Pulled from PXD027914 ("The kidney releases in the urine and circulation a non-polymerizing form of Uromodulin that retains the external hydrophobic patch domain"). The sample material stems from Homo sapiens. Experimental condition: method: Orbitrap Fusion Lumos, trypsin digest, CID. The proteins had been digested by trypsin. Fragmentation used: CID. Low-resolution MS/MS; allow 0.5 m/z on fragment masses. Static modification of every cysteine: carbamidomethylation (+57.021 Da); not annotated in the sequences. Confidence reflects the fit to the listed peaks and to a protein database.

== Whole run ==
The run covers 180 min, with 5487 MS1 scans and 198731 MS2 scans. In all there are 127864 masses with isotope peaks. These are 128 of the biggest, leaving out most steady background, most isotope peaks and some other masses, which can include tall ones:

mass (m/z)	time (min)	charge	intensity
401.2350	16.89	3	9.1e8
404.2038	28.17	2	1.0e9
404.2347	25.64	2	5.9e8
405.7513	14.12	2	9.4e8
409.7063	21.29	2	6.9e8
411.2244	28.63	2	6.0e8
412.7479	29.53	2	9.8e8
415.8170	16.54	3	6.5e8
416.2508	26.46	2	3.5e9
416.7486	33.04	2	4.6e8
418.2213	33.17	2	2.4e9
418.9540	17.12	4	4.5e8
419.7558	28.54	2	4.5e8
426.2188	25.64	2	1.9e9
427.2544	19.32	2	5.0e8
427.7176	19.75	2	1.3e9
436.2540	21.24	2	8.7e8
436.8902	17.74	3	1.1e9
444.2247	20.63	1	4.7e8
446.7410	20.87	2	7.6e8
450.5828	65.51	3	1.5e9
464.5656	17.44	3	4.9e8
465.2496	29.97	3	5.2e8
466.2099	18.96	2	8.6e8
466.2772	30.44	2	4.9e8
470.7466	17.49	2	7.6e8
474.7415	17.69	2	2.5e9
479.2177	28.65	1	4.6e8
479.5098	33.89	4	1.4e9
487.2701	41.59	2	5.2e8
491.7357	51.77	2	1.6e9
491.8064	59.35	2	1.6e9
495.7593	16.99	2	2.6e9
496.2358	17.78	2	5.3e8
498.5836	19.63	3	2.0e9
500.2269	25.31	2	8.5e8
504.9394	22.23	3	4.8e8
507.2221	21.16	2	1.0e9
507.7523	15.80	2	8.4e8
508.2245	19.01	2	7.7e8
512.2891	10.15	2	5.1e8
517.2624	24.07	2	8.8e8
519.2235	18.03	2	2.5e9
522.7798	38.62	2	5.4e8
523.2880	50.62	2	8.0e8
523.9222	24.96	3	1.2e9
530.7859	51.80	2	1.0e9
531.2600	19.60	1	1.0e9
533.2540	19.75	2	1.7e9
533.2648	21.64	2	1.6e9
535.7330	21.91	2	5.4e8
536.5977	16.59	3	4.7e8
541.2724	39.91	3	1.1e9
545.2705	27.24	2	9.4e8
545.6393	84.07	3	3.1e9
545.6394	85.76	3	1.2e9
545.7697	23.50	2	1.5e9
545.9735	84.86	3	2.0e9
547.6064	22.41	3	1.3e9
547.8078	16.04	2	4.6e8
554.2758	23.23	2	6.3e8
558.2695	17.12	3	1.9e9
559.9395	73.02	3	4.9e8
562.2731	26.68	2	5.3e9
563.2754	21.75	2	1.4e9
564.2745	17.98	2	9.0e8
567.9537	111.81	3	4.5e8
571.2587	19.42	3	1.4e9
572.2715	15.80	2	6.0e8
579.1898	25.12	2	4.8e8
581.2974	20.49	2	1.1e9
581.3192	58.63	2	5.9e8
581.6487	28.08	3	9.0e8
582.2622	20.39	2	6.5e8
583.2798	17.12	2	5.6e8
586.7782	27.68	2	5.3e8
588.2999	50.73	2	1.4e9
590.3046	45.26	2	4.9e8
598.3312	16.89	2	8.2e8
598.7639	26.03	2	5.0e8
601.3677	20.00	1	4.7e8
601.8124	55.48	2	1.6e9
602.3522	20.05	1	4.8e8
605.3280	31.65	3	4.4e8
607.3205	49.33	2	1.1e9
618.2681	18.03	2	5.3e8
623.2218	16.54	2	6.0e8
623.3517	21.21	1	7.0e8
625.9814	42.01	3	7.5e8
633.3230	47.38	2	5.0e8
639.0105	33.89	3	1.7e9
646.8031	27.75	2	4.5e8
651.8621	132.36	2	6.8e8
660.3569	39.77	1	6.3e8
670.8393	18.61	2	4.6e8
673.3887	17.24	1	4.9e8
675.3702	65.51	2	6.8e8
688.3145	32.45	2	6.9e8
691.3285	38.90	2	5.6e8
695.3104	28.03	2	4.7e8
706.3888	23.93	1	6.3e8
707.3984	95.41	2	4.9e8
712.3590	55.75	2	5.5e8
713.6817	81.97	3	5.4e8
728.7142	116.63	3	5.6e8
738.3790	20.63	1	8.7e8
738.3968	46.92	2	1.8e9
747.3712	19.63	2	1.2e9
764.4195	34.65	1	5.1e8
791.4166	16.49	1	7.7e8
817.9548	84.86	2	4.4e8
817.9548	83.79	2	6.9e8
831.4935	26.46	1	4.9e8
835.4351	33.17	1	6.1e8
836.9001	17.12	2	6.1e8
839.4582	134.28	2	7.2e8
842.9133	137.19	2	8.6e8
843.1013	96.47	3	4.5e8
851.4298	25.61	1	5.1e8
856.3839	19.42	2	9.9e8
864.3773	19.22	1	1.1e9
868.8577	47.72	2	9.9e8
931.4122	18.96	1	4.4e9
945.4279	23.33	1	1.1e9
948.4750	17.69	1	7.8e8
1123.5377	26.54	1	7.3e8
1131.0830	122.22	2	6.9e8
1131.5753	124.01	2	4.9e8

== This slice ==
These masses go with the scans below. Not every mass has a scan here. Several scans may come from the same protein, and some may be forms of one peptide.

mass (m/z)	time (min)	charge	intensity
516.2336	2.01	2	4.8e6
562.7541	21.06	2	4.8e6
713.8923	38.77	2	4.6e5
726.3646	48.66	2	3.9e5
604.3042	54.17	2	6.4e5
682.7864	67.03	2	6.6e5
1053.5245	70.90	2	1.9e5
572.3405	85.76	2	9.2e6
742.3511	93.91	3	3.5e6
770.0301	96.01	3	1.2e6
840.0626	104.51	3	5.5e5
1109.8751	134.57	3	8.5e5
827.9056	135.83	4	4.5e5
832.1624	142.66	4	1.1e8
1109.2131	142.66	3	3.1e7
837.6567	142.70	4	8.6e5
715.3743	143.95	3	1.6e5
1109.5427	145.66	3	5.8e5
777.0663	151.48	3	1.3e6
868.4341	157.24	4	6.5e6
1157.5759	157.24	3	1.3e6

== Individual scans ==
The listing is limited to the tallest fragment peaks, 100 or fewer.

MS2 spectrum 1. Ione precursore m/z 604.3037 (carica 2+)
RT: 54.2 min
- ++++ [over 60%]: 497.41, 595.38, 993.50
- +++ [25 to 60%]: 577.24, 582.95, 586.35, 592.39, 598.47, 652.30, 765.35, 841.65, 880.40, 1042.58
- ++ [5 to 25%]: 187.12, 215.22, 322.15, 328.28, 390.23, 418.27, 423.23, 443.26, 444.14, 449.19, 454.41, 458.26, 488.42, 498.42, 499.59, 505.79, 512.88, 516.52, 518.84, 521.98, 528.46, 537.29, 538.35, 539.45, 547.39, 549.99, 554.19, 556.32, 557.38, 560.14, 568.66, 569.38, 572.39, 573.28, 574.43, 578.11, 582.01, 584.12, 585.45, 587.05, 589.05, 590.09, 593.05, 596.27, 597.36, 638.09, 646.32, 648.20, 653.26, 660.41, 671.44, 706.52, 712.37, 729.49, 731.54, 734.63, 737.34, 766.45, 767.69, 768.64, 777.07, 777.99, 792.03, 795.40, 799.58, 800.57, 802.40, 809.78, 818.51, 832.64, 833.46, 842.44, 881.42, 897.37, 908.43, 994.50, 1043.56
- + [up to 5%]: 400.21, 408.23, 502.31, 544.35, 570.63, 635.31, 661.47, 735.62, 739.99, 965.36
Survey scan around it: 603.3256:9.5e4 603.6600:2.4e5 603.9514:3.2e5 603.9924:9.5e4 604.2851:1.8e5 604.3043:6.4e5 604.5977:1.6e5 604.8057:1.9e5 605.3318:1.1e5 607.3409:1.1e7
Fragment ions:
- 322.15: y2
- 423.23: y3
- 537.29: y4
- 652.30: y5
- 765.35: y6
- 880.40: y7
- 993.50: y8
- 497.41: y8++
- 215.22: b2
- 328.28: b3
- 443.26: b4
- 556.32: b5
- 671.44: b6
- 1042.58: b9
- 635.31: y5-NH3
- 538.35: b5-H2O
- 187.12: a2
- 595.38: parent-H2O++
- 444.14: b4 iso1
- 539.45: b5-H2O iso1
- 557.38: b5 iso1
- 653.26: y5 iso1
- 766.45: y6 iso1
- 881.42: y7 iso1
- 994.50: y8 iso1
- 1043.56: b9 iso1
Proposed peptide: TLLDIDNTRM[+15.9949] (99%)

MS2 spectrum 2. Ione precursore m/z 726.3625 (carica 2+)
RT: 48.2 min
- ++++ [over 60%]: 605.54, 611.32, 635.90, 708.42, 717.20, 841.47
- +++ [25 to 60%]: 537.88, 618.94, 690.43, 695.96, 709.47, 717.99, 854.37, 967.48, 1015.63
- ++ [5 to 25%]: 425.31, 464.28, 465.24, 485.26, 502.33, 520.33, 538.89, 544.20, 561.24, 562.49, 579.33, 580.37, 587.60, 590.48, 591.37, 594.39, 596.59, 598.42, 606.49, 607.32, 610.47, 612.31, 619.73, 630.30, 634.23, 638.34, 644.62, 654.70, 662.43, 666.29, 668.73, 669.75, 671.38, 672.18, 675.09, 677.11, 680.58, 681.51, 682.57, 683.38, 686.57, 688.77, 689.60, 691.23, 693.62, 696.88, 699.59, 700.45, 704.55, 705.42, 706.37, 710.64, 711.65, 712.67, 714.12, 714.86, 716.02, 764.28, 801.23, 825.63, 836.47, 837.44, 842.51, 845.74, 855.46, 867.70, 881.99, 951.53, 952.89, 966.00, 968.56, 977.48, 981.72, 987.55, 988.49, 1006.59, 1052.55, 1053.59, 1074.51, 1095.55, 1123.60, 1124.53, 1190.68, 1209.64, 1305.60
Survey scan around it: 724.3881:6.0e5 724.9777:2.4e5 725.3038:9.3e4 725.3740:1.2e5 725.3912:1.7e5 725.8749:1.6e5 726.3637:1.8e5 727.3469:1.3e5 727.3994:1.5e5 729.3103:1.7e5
Fragment ions:
- 425.31: y3
- 611.32: y4
- 854.37: y6
- 967.48: y7
- 1095.55: y8
- 1209.64: y9
- 605.54: y9++
- 485.26: b4
- 598.42: b5
- 841.47: b7
- 1190.68: b9
- 1305.60: b10
- 580.37: b5-H2O
- 708.42: b6-H2O
- 717.20: parent-H2O++
- 612.31: y4 iso1
- 709.47: b6-H2O iso1
- 842.51: b7 iso1
- 855.46: y6 iso1
- 968.56: y7 iso1
Proposed peptide: LENKIQDWYDK (99%)

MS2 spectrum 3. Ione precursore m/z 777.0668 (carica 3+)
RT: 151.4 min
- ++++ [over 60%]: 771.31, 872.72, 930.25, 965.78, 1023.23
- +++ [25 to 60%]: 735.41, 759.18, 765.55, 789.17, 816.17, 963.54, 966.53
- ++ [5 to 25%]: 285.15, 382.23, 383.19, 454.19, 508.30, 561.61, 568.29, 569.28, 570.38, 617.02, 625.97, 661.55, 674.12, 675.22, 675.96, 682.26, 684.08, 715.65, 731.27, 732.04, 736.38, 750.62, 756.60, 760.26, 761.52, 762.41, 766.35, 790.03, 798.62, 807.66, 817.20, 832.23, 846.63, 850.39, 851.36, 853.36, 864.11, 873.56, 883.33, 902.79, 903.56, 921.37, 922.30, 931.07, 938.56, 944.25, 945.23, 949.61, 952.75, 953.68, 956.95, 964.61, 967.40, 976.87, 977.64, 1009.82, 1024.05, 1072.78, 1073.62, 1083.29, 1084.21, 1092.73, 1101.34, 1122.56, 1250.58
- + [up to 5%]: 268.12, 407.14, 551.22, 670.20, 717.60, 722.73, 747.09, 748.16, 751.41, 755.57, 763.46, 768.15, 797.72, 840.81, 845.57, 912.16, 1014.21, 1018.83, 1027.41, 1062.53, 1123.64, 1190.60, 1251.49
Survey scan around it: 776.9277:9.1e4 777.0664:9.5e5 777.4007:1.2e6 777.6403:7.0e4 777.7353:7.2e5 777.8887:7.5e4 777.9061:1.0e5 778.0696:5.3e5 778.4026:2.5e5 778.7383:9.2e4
Fragment ions:
- 407.14: y3
- 508.30: y4
- 735.41: y6
- 850.39: y7
- 963.54: y8
- 1062.53: y9
- 1190.60: y10
- 674.12: y11++
- 759.18: y13++
- 816.17: y14++
- 872.72: y15++
- 930.25: y16++
- 965.78: y17++
- 1023.23: y18++
- 1072.78: y19++
- 1101.34: y20++
- 285.15: b3
- 382.23: b4-H2O
- 568.29: b6-H2O
- 569.28: b6-NH3
- 789.17: b15-H2O++
- 902.79: b17-H2O++
- 1083.29: b20-H2O++
- 771.31: parent-H2O+++
- 736.38: y6 iso1
- 851.36: y7 iso1
- 964.61: y8 iso1
Proposed peptide: QGVDADINGLRQVLDNLTMEK (99%)

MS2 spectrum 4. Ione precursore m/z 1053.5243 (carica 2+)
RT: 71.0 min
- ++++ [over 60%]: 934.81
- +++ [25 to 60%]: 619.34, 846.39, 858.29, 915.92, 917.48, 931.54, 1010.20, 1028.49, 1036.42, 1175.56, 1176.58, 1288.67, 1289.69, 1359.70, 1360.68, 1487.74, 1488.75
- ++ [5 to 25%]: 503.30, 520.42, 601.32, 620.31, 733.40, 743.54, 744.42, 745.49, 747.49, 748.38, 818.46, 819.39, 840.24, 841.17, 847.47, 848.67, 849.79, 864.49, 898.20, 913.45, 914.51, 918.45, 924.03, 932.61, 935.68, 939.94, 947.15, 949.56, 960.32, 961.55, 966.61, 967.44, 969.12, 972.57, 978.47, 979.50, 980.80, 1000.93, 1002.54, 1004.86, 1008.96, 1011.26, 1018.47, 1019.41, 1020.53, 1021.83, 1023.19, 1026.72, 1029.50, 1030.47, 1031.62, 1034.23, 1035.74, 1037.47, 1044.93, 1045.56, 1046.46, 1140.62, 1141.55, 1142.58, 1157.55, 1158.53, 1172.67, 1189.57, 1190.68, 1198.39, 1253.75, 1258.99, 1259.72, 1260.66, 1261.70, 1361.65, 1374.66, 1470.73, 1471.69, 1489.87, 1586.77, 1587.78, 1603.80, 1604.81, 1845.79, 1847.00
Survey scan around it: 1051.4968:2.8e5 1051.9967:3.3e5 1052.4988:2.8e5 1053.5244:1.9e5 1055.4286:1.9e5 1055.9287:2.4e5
Fragment ions:
- 846.39: y7
- 917.48: y8
- 1046.46: y9
- 1175.56: y10
- 1288.67: y11
- 1359.70: y12
- 1487.74: y13
- 744.42: y13++
- 1586.77: y14
- 858.29: y15++
- 915.92: y16++
- 520.42: b4
- 619.34: b5
- 747.49: b6
- 818.46: b7
- 931.54: b8
- 1189.57: b10
- 1260.66: b11
- 1374.66: b12
- 1603.80: b14
- 1845.79: b16
- 1028.49: y9-H2O
- 1157.55: y10-H2O
- 1158.53: y10-NH3
- 913.45: b8-H2O
- 914.51: b8-NH3
- 1172.67: b10-NH3
- 1471.69: b13-NH3
- 503.30: y4 or b4-NH3
- 601.32: b5-H2O or y5-NH3
- 1470.73: b13-H2O or y13-NH3
- 620.31: b5 iso1
- 748.38: b6 iso1
- 819.39: b7 iso1
- 918.45: y8 iso1
- 932.61: b8 iso1
- 1176.58: y10 iso1
- 1190.68: b10 iso1
- 1261.70: b11 iso1
- 1360.68: y12 iso1
- 1587.78: y14 iso1
- 1604.81: b14 iso1
Proposed peptide: YLDKVQALEEANNDLENK (99%)

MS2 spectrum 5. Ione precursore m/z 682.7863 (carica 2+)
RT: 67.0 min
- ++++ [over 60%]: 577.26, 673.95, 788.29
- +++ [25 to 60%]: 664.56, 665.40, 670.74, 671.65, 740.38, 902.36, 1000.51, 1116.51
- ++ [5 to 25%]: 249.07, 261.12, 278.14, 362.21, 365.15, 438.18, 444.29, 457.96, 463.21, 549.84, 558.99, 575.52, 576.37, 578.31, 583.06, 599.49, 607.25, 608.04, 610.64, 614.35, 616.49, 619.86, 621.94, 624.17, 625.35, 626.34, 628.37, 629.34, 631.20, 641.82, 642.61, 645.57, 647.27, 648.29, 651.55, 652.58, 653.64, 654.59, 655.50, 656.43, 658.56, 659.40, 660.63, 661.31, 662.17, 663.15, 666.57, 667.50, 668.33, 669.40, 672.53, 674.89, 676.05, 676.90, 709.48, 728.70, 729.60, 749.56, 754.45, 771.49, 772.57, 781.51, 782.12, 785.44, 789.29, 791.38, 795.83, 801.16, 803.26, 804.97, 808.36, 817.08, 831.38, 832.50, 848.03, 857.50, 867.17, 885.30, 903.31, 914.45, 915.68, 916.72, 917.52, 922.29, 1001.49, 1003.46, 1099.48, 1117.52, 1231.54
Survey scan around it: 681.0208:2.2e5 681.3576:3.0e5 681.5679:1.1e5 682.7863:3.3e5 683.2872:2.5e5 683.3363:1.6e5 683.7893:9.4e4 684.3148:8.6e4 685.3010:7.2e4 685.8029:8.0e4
Fragment ions:
- 249.07: y2
- 362.21: y3
- 463.21: y4
- 577.26: y5
- 740.38: y6
- 1000.51: y8
- 278.14: b2
- 365.15: b3
- 625.35: b5
- 788.29: b6
- 902.36: b7
- 1003.46: b8
- 1116.51: b9
- 1231.54: b10
- 261.12: b2-NH3
- 444.29: b4-H2O
- 607.25: b5-H2O
- 885.30: b7-NH3
- 1099.48: b9-NH3
- 673.95: parent-H2O++
- 578.31: y5 iso1
- 626.34: b5 iso1
- 789.29: b6 iso1
- 1001.49: y8 iso1
- 1117.52: b9 iso1
Proposed peptide: NYSPYYNTIDD (99%)

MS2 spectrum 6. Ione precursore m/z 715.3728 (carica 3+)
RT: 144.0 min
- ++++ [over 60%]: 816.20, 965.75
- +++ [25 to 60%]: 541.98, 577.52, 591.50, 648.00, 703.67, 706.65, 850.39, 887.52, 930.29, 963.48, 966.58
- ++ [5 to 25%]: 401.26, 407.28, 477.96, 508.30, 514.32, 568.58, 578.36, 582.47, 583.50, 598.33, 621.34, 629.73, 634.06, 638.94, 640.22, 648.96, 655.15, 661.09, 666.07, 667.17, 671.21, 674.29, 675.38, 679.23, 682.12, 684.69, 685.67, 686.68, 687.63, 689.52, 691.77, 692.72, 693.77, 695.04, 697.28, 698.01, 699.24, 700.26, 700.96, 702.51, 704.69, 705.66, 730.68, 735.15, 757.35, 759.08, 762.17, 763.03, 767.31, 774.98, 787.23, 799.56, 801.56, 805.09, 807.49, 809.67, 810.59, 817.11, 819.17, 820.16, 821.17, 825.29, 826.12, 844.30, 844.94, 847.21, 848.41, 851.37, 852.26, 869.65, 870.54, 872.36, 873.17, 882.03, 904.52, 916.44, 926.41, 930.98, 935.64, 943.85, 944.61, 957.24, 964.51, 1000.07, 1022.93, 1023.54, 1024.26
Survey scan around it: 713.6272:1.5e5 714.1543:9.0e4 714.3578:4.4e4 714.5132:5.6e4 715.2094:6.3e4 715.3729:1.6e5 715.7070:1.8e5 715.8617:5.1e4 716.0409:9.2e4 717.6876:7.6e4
Compared with scan 3, this peptide measures about 185.08 Da lighter. Recurring here: scan 3's y4, y7, y8, y13++, y14++, y16++, y17++ and y18++.
Fragment ions:
- 407.28: y3
- 508.30: y4
- 621.34: y5
- 850.39: y7
- 963.48: y8
- 759.08: y13++
- 816.20: y14++
- 930.29: y16++
- 965.75: y17++
- 1022.93: y18++
- 401.26: b4
- 514.32: b5
- 541.98: b10++
- 591.50: b11++
- 648.00: b12++
- 819.17: b15++
- 869.65: b16++
- 851.37: y7 iso1
- 964.51: y8 iso1
Proposed peptide: VDADINGLRQVLDNLTMEK (99%)

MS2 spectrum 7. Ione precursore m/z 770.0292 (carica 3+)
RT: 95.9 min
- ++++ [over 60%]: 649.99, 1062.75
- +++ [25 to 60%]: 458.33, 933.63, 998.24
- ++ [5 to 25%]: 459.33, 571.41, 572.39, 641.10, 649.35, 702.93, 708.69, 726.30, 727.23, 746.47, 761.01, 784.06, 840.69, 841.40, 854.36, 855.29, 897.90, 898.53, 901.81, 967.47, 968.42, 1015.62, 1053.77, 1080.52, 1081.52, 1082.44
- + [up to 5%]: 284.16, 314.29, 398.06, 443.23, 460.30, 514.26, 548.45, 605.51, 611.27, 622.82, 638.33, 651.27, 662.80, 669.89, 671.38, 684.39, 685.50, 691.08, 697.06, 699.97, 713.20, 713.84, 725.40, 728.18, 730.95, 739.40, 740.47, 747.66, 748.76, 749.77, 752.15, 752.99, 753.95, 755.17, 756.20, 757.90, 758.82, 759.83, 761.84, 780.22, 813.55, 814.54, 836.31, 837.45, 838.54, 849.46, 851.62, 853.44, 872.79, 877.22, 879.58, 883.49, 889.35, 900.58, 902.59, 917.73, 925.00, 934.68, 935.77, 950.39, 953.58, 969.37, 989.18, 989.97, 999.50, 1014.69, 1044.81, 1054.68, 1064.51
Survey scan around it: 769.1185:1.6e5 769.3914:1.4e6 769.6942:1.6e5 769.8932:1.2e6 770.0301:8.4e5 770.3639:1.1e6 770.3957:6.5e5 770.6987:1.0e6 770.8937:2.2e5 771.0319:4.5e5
Fragment ions:
- 854.36: y6
- 967.47: y7
- 897.90: y14++
- 933.63: y15++
- 998.24: y16++
- 1062.75: y17++
- 708.69: y17+++
- 314.29: b3
- 443.23: b4
- 840.69: b15-H2O++ or y13++
- 1081.52: b18++ or b10-H2O
- 855.29: y6 iso1
Proposed peptide: ALEEANNDLENKIQDWYDK (98%)

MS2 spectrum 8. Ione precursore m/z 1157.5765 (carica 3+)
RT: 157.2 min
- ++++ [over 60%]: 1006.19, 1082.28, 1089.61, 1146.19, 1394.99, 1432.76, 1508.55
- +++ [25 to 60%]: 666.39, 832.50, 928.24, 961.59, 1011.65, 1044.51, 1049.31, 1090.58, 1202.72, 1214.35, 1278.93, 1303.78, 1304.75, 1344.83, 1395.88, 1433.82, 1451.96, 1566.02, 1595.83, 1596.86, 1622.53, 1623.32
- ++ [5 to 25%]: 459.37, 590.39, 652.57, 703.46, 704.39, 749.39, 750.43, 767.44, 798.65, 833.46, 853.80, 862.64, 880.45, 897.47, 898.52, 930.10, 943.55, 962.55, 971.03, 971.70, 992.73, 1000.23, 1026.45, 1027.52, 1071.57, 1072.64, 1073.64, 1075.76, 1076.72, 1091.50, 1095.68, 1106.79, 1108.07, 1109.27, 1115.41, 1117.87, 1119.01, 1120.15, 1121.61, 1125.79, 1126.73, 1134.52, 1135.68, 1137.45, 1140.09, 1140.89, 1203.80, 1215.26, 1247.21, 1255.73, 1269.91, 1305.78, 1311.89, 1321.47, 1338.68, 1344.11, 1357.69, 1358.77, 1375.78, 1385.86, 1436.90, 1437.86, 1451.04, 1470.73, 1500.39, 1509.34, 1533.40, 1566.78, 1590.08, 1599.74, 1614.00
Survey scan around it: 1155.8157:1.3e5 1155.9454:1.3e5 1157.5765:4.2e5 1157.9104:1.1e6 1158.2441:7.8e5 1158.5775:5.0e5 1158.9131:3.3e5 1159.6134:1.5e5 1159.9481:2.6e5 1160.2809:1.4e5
Fragment ions:
- 459.37: y4
- 590.39: y5
- 703.46: y6
- 832.50: y7
- 961.59: y8
- 1089.61: y9
- 1202.72: y10
- 1303.78: y11
- 652.57: y11++
- 1432.76: y12
- 1595.83: y13
- 862.64: y14++
- 928.24: y15++
- 992.73: y16++
- 1049.31: y17++
- 1106.79: y18++
- 1214.35: y20++
- 1278.93: y21++
- 1344.11: y22++
- 1394.99: y23++
- 1508.55: y25++
- 1006.19: y25+++
- 1566.02: y26++
- 1622.53: y27++
- 1082.28: y27+++
- 1044.51: b9
- 1255.73: b21++
- 943.55: y8-H2O
- 1071.57: y9-H2O
- 666.39: b6-NH3
- 897.47: b8-H2O
- 1027.52: b9-NH3
- 1357.69: b12-NH3
- 1470.73: b13-NH3
- 1375.78: b23-H2O++
- 1533.40: b26-H2O++
- 767.44: b7-NH3 or y19+++
- 833.46: y7 iso1
- 962.55: y8 iso1
- 1090.58: y9 iso1
- 1203.80: y10 iso1
- 1304.75: y11 iso1
- 1358.77: b12-NH3 iso1
- 1433.82: y12 iso1
- 1596.86: y13 iso1
Proposed peptide: QVLDNLTMEKSDLEMQYETLQEELMALKK (99%)

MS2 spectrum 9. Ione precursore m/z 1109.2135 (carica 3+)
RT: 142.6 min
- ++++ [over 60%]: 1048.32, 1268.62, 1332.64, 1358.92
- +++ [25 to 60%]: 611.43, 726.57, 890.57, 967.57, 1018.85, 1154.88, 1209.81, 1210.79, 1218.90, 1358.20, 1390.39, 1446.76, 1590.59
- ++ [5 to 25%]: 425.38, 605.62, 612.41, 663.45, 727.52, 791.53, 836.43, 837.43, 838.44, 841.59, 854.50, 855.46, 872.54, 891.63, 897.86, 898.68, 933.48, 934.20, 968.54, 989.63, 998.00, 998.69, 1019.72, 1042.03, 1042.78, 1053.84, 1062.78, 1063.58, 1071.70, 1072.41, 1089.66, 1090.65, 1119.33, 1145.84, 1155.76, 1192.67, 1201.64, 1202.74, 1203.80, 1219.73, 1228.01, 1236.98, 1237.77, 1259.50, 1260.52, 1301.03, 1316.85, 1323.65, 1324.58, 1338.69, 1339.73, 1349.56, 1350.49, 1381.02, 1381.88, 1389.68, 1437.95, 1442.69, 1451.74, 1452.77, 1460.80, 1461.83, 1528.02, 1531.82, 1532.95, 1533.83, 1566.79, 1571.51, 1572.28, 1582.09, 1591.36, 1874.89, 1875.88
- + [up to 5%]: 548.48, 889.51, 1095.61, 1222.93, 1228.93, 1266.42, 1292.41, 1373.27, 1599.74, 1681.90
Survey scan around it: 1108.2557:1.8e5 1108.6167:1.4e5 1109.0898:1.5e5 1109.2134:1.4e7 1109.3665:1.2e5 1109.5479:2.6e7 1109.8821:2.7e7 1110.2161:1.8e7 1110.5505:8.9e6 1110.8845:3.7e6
Compared with scan 7, this peptide measures about 1017.55 Da heavier. The peaks in common include scan 7's y6, y7, y15++, y16++ and y17++. Shifted by that mass, divided by the ion's charge: that scan's b4 to 1460.80 (b13 here), y17+++ to 1048.32 (y26+++ here).
Fragment ions:
- 425.38: y3
- 611.43: y4
- 854.50: y6
- 967.57: y7
- 1095.61: y8
- 1209.81: y9
- 605.62: y9++
- 1338.69: y10
- 1451.74: y11
- 1566.79: y12
- 933.48: y15++
- 998.00: y16++
- 1062.78: y17++
- 1119.33: y18++
- 1154.88: y19++
- 1218.90: y20++
- 1332.64: y22++
- 1389.68: y23++
- 1528.02: y25++
- 1571.51: y26++
- 1048.32: y26+++
- 663.45: b6
- 791.53: b7
- 890.57: b8
- 1089.66: b10
- 1202.74: b11
- 1460.80: b13
- 1531.82: b14
- 1874.89: b17
- 1236.98: b22++
- 1301.03: b23++
- 1358.20: b24++
- 1532.95: b26++
- 1590.59: b27++
- 836.43: y6-H2O
- 837.43: y6-NH3
- 1192.67: y9-NH3
- 1145.84: y19-H2O++
- 1381.02: y23-H2O++
- 726.57: y5 or y11++
- 1018.85: y25+++ or b9
- 1071.70: b10-H2O or y27+++
- 612.41: y4 iso1
- 838.44: y6-NH3 iso1
- 855.46: y6 iso1
- 891.63: b8 iso1
- 968.54: y7 iso1
- 1090.65: b10 iso1
- 1203.80: b11 iso1
- 1339.73: y10 iso1
- 1452.77: y11 iso1
- 1461.83: b13 iso1
- 1875.88: b17 iso1
Proposed peptide: LASYLDKVQALEEANNDLENKIQDWYDK (99%)

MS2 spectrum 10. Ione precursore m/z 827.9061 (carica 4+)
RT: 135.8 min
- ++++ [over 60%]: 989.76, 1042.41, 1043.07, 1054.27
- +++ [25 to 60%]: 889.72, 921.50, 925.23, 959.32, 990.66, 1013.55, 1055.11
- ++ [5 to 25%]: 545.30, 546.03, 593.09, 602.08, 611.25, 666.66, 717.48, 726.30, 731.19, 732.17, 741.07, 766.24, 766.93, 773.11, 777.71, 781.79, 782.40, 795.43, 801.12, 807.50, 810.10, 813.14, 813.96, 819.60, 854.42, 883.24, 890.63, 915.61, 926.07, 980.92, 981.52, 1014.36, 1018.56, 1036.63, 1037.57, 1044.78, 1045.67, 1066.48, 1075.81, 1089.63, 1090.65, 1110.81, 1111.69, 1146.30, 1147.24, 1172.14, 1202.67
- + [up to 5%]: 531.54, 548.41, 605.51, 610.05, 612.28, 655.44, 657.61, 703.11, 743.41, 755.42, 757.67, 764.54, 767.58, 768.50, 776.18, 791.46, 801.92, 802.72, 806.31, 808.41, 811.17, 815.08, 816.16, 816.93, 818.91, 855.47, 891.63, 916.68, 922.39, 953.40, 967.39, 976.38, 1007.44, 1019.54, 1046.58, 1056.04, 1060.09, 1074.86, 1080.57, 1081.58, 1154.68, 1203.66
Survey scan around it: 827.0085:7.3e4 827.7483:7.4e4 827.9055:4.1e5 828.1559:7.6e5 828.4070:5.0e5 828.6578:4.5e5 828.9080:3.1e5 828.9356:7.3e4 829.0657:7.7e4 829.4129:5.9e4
Fragment ions:
- 611.25: y4
- 854.42: y6
- 967.39: y7
- 889.72: y14++
- 925.23: y15++
- 989.76: y16++
- 1054.27: y17++
- 1110.81: y18++
- 741.07: y18+++
- 1146.30: y19++
- 921.50: y23+++
- 1013.55: y25+++
- 1042.41: y26+++
- 791.46: b7
- 1018.56: b9
- 1089.63: b10
- 1202.67: b11
- 602.08: b11++
- 666.66: b12++
- 731.19: b13++
- 781.79: b21+++
- 612.28: y4 iso1
- 855.47: y6 iso1
- 1019.54: b9 iso1
- 1090.65: b10 iso1
- 1203.66: b11 iso1
Proposed peptide: LASYLDKVQALEEAN[-17.0265]NDLENKIQDWYDK (35%); alternatively LASYLDKVQALEEANNDLEN[-17.0265]KIQDWYDK (20%); alternatively LASYLDKVQALEEANN[-17.0265]DLENKIQDWYDK (15%)

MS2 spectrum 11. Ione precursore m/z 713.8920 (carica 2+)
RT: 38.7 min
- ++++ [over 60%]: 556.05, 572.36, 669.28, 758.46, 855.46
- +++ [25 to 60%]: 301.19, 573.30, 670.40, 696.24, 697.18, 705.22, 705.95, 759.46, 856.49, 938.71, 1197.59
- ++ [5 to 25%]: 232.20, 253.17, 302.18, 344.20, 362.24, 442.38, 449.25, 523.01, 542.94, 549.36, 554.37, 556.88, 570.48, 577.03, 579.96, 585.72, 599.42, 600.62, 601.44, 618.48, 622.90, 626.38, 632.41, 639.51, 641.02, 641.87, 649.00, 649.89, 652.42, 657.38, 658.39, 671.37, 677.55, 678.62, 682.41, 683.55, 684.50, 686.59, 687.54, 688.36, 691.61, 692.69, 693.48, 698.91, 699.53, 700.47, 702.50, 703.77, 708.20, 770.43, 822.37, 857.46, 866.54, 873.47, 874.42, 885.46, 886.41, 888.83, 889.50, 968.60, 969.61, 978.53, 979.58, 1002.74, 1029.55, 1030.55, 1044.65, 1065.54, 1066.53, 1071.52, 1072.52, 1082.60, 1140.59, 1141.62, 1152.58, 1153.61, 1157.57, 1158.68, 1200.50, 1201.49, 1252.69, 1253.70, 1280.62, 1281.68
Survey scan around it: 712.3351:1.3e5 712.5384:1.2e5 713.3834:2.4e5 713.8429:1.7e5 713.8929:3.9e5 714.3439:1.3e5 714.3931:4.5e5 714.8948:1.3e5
Fragment ions:
- 572.36: y5
- 687.54: y6
- 344.20: y6++
- 758.46: y7
- 873.47: y8
- 1029.55: y10
- 1157.57: y11
- 657.38: y12++
- 669.28: b6
- 855.46: b8
- 968.60: b9
- 1082.60: b10
- 1252.69: b12
- 442.38: y4-NH3
- 1140.59: y11-NH3
- 253.17: b2-NH3
- 652.42: b6-NH3
- 1065.54: b10-NH3
- 570.48: b11++ or y11-H2O++
- 705.22: parent-H2O++
- 573.30: y5 iso1
- 670.40: b6 iso1
- 759.46: y7 iso1
- 856.49: b8 iso1
- 1141.62: y11-NH3 iso1
Proposed peptide: LRQGVDADINGLR (99%)

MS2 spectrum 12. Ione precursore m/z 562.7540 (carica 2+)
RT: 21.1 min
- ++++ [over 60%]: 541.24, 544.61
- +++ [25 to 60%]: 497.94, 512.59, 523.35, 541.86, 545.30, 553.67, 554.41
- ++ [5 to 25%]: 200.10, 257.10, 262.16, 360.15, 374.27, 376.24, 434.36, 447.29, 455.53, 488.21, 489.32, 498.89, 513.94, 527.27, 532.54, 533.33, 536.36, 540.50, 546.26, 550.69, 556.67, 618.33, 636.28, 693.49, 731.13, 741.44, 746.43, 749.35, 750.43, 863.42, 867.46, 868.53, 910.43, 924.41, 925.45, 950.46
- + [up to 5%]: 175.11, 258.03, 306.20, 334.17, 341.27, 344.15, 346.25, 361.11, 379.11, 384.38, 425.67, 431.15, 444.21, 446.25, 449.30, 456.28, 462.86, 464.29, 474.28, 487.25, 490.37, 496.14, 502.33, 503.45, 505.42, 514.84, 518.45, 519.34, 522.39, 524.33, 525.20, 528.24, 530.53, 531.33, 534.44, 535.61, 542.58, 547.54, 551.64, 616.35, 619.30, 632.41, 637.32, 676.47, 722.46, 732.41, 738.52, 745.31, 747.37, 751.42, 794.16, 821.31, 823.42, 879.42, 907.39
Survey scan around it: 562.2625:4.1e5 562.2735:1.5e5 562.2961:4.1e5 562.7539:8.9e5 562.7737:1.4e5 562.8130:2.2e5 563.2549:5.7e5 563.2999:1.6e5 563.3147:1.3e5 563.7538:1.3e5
Fragment ions:
- 175.11: y1
- 262.16: y2
- 376.24: y3
- 489.32: y4
- 746.43: y6
- 497.94: y8++
- 379.11: b3
- 636.28: b5
- 749.35: b6
- 863.42: b7
- 950.46: b8
- 732.41: b6-NH3
- 553.67: parent-H2O++
- 490.37: y4 iso1
- 637.32: b5 iso1
- 747.37: y6 iso1
- 750.43: b6 iso1
Proposed peptide: [+43.0058]-STM[+15.9949]QELNSR (70%)

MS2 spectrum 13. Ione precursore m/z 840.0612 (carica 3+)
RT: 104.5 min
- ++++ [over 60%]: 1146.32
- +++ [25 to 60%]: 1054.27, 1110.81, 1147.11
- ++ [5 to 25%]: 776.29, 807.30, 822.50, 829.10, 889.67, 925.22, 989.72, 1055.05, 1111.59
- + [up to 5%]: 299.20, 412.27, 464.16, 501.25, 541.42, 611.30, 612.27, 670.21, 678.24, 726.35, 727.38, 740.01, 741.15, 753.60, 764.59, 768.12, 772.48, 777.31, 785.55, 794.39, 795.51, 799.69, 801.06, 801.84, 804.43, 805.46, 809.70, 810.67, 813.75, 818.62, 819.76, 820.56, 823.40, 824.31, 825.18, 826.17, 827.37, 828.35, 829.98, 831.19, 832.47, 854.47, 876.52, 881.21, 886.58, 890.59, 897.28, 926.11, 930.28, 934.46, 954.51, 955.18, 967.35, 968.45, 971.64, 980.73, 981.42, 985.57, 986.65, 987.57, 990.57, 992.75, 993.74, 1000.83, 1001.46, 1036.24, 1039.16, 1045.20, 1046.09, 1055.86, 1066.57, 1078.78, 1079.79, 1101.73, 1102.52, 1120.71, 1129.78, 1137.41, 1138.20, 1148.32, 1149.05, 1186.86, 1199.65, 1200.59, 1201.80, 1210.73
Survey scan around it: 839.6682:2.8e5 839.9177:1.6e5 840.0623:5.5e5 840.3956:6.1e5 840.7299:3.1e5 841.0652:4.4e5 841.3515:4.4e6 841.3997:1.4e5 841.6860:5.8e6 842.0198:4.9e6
Fragment ions:
- 611.30: y4
- 889.67: y14++
- 925.22: y15++
- 989.72: y16++
- 1054.27: y17++
- 1110.81: y18++
- 1146.32: y19++
- 299.20: b3
- 776.29: b14++
- 612.27: y4 iso1
Proposed peptide: VQALEEANNDLEN[-17.0265]KIQDWYDK (30%); alternatively VQALEEANN[-17.0265]DLENKIQDWYDK (30%); alternatively VQALEEAN[-17.0265]NDLENKIQDWYDK (10%)

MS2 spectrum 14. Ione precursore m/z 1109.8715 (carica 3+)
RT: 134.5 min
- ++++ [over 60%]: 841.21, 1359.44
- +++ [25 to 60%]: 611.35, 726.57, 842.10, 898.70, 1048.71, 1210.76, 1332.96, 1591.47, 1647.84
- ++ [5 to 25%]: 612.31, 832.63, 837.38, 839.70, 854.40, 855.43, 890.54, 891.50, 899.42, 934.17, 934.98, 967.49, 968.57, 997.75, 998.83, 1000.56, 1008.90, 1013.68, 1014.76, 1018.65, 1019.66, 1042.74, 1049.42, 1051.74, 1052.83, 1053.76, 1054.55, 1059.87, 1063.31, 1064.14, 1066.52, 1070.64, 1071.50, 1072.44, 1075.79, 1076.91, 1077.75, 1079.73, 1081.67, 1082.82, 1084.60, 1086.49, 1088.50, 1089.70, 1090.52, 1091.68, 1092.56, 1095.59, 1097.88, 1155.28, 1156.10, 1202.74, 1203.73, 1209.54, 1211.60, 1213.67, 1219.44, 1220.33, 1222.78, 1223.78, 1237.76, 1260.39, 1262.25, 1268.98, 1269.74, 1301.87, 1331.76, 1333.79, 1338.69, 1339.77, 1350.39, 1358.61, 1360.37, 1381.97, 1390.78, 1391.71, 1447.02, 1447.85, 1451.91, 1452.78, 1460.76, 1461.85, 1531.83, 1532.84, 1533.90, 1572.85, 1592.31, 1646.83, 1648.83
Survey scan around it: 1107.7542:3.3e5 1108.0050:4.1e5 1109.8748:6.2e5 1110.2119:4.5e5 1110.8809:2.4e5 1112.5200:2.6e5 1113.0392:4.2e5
Fragment ions:
- 611.35: y4
- 854.40: y6
- 967.49: y7
- 1095.59: y8
- 1209.54: y9
- 1338.69: y10
- 726.57: y11++
- 898.70: y14++
- 1390.78: y23++
- 890.54: b8
- 1018.65: b9
- 1089.70: b10
- 1202.74: b11
- 1331.76: b12
- 1460.76: b13
- 1531.83: b14
- 1646.83: b15
- 1237.76: b22++
- 1301.87: b23++
- 1359.44: b24++
- 1533.90: b26++
- 1591.47: b27++
- 837.38: y6-NH3
- 1210.76: y20-H2O++
- 1000.56: b9-H2O
- 1350.39: b24-H2O++
- 612.31: y4 iso1
- 855.43: y6 iso1
- 891.50: b8 iso1
- 968.57: y7 iso1
- 1090.52: b10 iso1
- 1203.73: b11 iso1
- 1461.85: b13 iso1
- 1532.84: b14 iso1
Proposed peptide: LASYLDKVQALEEAN[+0.9840]N[+0.9840]DLENKIQDWYDK (45%); alternatively LASYLDKVQALEEAN[+0.9840]NDLEN[+0.9840]KIQDWYDK (40%); alternatively LASYLDKVQALEEANN[+0.9840]DLEN[+0.9840]KIQDWYDK (10%)

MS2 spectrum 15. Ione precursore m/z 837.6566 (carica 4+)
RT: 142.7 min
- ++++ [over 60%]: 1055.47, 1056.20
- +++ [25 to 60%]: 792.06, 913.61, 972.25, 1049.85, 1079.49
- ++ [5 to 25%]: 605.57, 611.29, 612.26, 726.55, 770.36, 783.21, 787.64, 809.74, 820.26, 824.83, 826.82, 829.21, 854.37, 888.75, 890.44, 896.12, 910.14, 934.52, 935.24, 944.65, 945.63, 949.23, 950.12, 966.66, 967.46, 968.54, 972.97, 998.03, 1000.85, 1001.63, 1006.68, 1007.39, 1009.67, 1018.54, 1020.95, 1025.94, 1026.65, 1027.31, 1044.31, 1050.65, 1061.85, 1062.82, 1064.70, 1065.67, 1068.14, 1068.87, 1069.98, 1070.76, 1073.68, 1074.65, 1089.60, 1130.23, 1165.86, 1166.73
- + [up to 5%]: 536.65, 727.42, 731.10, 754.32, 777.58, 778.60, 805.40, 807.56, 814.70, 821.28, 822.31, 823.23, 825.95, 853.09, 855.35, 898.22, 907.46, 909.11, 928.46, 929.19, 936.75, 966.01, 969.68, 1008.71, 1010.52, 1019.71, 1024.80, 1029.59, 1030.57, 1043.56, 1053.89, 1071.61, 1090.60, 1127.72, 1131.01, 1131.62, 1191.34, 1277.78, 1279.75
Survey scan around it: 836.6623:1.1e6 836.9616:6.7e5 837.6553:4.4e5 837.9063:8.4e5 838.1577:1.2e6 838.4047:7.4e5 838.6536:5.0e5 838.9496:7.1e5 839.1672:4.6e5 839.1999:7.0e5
Relative to scan 9, this peptide measures about 21.98 Da heavier. Recurring here: scan 9's b8, b10, y4, y6 and y7. Shifted by that mass, divided by the ion's charge: that scan's y17++ to 1073.68, y26+++ to 1055.47.
Fragment ions:
- 611.29: y4
- 854.37: y6
- 967.46: y7
- 1073.68: y17++
- 896.12: y22+++
- 1055.47: y26+++
- 890.44: b8
- 1018.54: b9
- 1089.60: b10
- 949.23: b17++
- 913.61: b24+++
- 1068.14: b27+++
- 726.55: y11++ or y5
- 612.26: y4 iso1
- 855.35: y6 iso1
- 968.54: y7 iso1
- 1019.71: b9 iso1
- 1090.60: b10 iso1
Proposed peptide: LASYLDKVQALEEANNDLENKIQDWYDK with a sodium ion in place of a proton (+21.982 Da) (unlocalised) (90%)

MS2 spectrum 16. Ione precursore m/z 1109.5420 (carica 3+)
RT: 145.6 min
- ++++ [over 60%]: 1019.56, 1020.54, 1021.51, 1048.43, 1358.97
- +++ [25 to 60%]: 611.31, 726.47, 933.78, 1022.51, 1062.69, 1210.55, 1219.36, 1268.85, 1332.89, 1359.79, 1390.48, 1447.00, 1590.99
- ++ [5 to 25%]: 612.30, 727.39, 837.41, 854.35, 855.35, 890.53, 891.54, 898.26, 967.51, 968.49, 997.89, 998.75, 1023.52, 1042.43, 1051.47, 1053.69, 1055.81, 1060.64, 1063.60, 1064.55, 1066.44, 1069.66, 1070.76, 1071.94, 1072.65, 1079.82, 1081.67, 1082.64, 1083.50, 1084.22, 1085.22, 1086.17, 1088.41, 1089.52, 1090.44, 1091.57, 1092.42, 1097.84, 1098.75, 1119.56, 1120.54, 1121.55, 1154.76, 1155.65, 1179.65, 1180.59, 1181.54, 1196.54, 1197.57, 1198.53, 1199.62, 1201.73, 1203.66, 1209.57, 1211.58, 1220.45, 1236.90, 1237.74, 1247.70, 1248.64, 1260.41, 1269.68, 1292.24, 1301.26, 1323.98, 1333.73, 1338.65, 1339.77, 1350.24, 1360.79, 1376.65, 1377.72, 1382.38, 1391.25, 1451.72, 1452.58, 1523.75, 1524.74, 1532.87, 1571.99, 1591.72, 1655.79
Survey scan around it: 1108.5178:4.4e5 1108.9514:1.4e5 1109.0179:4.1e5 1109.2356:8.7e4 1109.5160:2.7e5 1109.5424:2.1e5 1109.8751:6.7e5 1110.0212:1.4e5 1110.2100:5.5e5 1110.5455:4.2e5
Relative to scan 9, the neutral mass is about 0.99 Da heavier. The peaks in common include scan 9's y10, y11, y17++, y19++, y20++, y22++, y26++ and y26+++.
Fragment ions:
- 611.31: y4
- 854.35: y6
- 967.51: y7
- 1209.57: y9
- 1338.65: y10
- 1451.72: y11
- 1062.69: y17++
- 1154.76: y19++
- 1219.36: y20++
- 1268.85: y21++
- 1332.89: y22++
- 1390.48: y23++
- 1447.00: y24++
- 1571.99: y26++
- 1048.43: y26+++
- 890.53: b8
- 1019.56: b9
- 1203.66: b11
- 1532.87: b14
- 1180.59: b21++
- 1301.26: b23++
- 1358.97: b24++
- 1590.99: b27++
- 837.41: y6-NH3
- 726.47: y5 or y11++
- 612.30: y4 iso1
- 891.54: b8 iso1
- 968.49: y7 iso1
- 1452.58: y11 iso1
Proposed peptide: LASYLDKVQ[+0.9840]ALEEANNDLENKIQDWYDK (50%); alternatively LASYLDKVQALEEANNDLEN[+0.9840]KIQDWYDK (15%); alternatively LASYLDKVQALEEANN[+0.9840]DLENKIQDWYDK (15%); alternatively LASYLDKVQALEEAN[+0.9840]NDLENKIQDWYDK (15%)

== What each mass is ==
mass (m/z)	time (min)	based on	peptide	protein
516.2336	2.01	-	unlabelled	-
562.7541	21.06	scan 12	[+43.0058]-STM[+15.9949]QELNSR (uncertain)	KRT9 (or a close relative), a contaminant, if the peptide is right
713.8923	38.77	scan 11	LRQGVDADINGLR	KRT9 (or a close relative), a contaminant
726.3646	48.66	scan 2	LENKIQDWYDK	KRT9 (or a close relative), a contaminant
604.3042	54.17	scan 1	TLLDIDNTRM[+15.9949]	KRT9 (or a close relative), a contaminant
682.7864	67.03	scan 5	NYSPYYNTIDD	KRT9 (or a close relative), a contaminant
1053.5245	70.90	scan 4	YLDKVQALEEANNDLENK	KRT9 (or a close relative), a contaminant
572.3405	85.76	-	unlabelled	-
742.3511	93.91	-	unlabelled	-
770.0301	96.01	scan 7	ALEEANNDLENKIQDWYDK	KRT9 (or a close relative), a contaminant
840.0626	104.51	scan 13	VQALEEANNDLEN[-17.0265]KIQDWYDK (only a guess)	KRT9 (or a close relative), a contaminant, if the peptide is right
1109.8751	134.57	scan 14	LASYLDKVQALEEAN[+0.9840]N[+0.9840]DLENKIQDWYDK (site uncertain)	KRT9 (or a close relative), a contaminant
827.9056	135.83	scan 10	LASYLDKVQALEEAN[-17.0265]NDLENKIQDWYDK (only a guess)	KRT9 (or a close relative), a contaminant, if the peptide is right
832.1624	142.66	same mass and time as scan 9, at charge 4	LASYLDKVQALEEANNDLENKIQDWYDK	KRT9 (or a close relative), a contaminant
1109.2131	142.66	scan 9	LASYLDKVQALEEANNDLENKIQDWYDK	KRT9 (or a close relative), a contaminant
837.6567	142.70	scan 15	LASYLDKVQALEEANNDLENKIQDWYDK and a sodium ion in place of a proton (+21.982 Da), position not fixed by the fragments	KRT9 (or a close relative), a contaminant
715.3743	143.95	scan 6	VDADINGLRQVLDNLTMEK	KRT9 (or a close relative), a contaminant
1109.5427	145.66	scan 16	LASYLDKVQ[+0.9840]ALEEANNDLENKIQDWYDK (site uncertain)	KRT9 (or a close relative), a contaminant
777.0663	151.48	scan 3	QGVDADINGLRQVLDNLTMEK	KRT9 (or a close relative), a contaminant
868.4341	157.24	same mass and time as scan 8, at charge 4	QVLDNLTMEKSDLEMQYETLQEELMALKK	KRT9 (or a close relative), a contaminant
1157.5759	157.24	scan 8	QVLDNLTMEKSDLEMQYETLQEELMALKK	KRT9 (or a close relative), a contaminant

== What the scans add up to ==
- Scans 1, 2, 3, 4, 5, 6, 7, 8, 9, 11, 14, 15 and 16: 10 peptides of Keratin, type I cytoskeletal 9 (KRT9, P35527), a common contaminant. These scans cover residues 164-191, 200-210, 225-234 and 249-290 of its 623 residues. Scans 10, 12 and 13 may belong here too.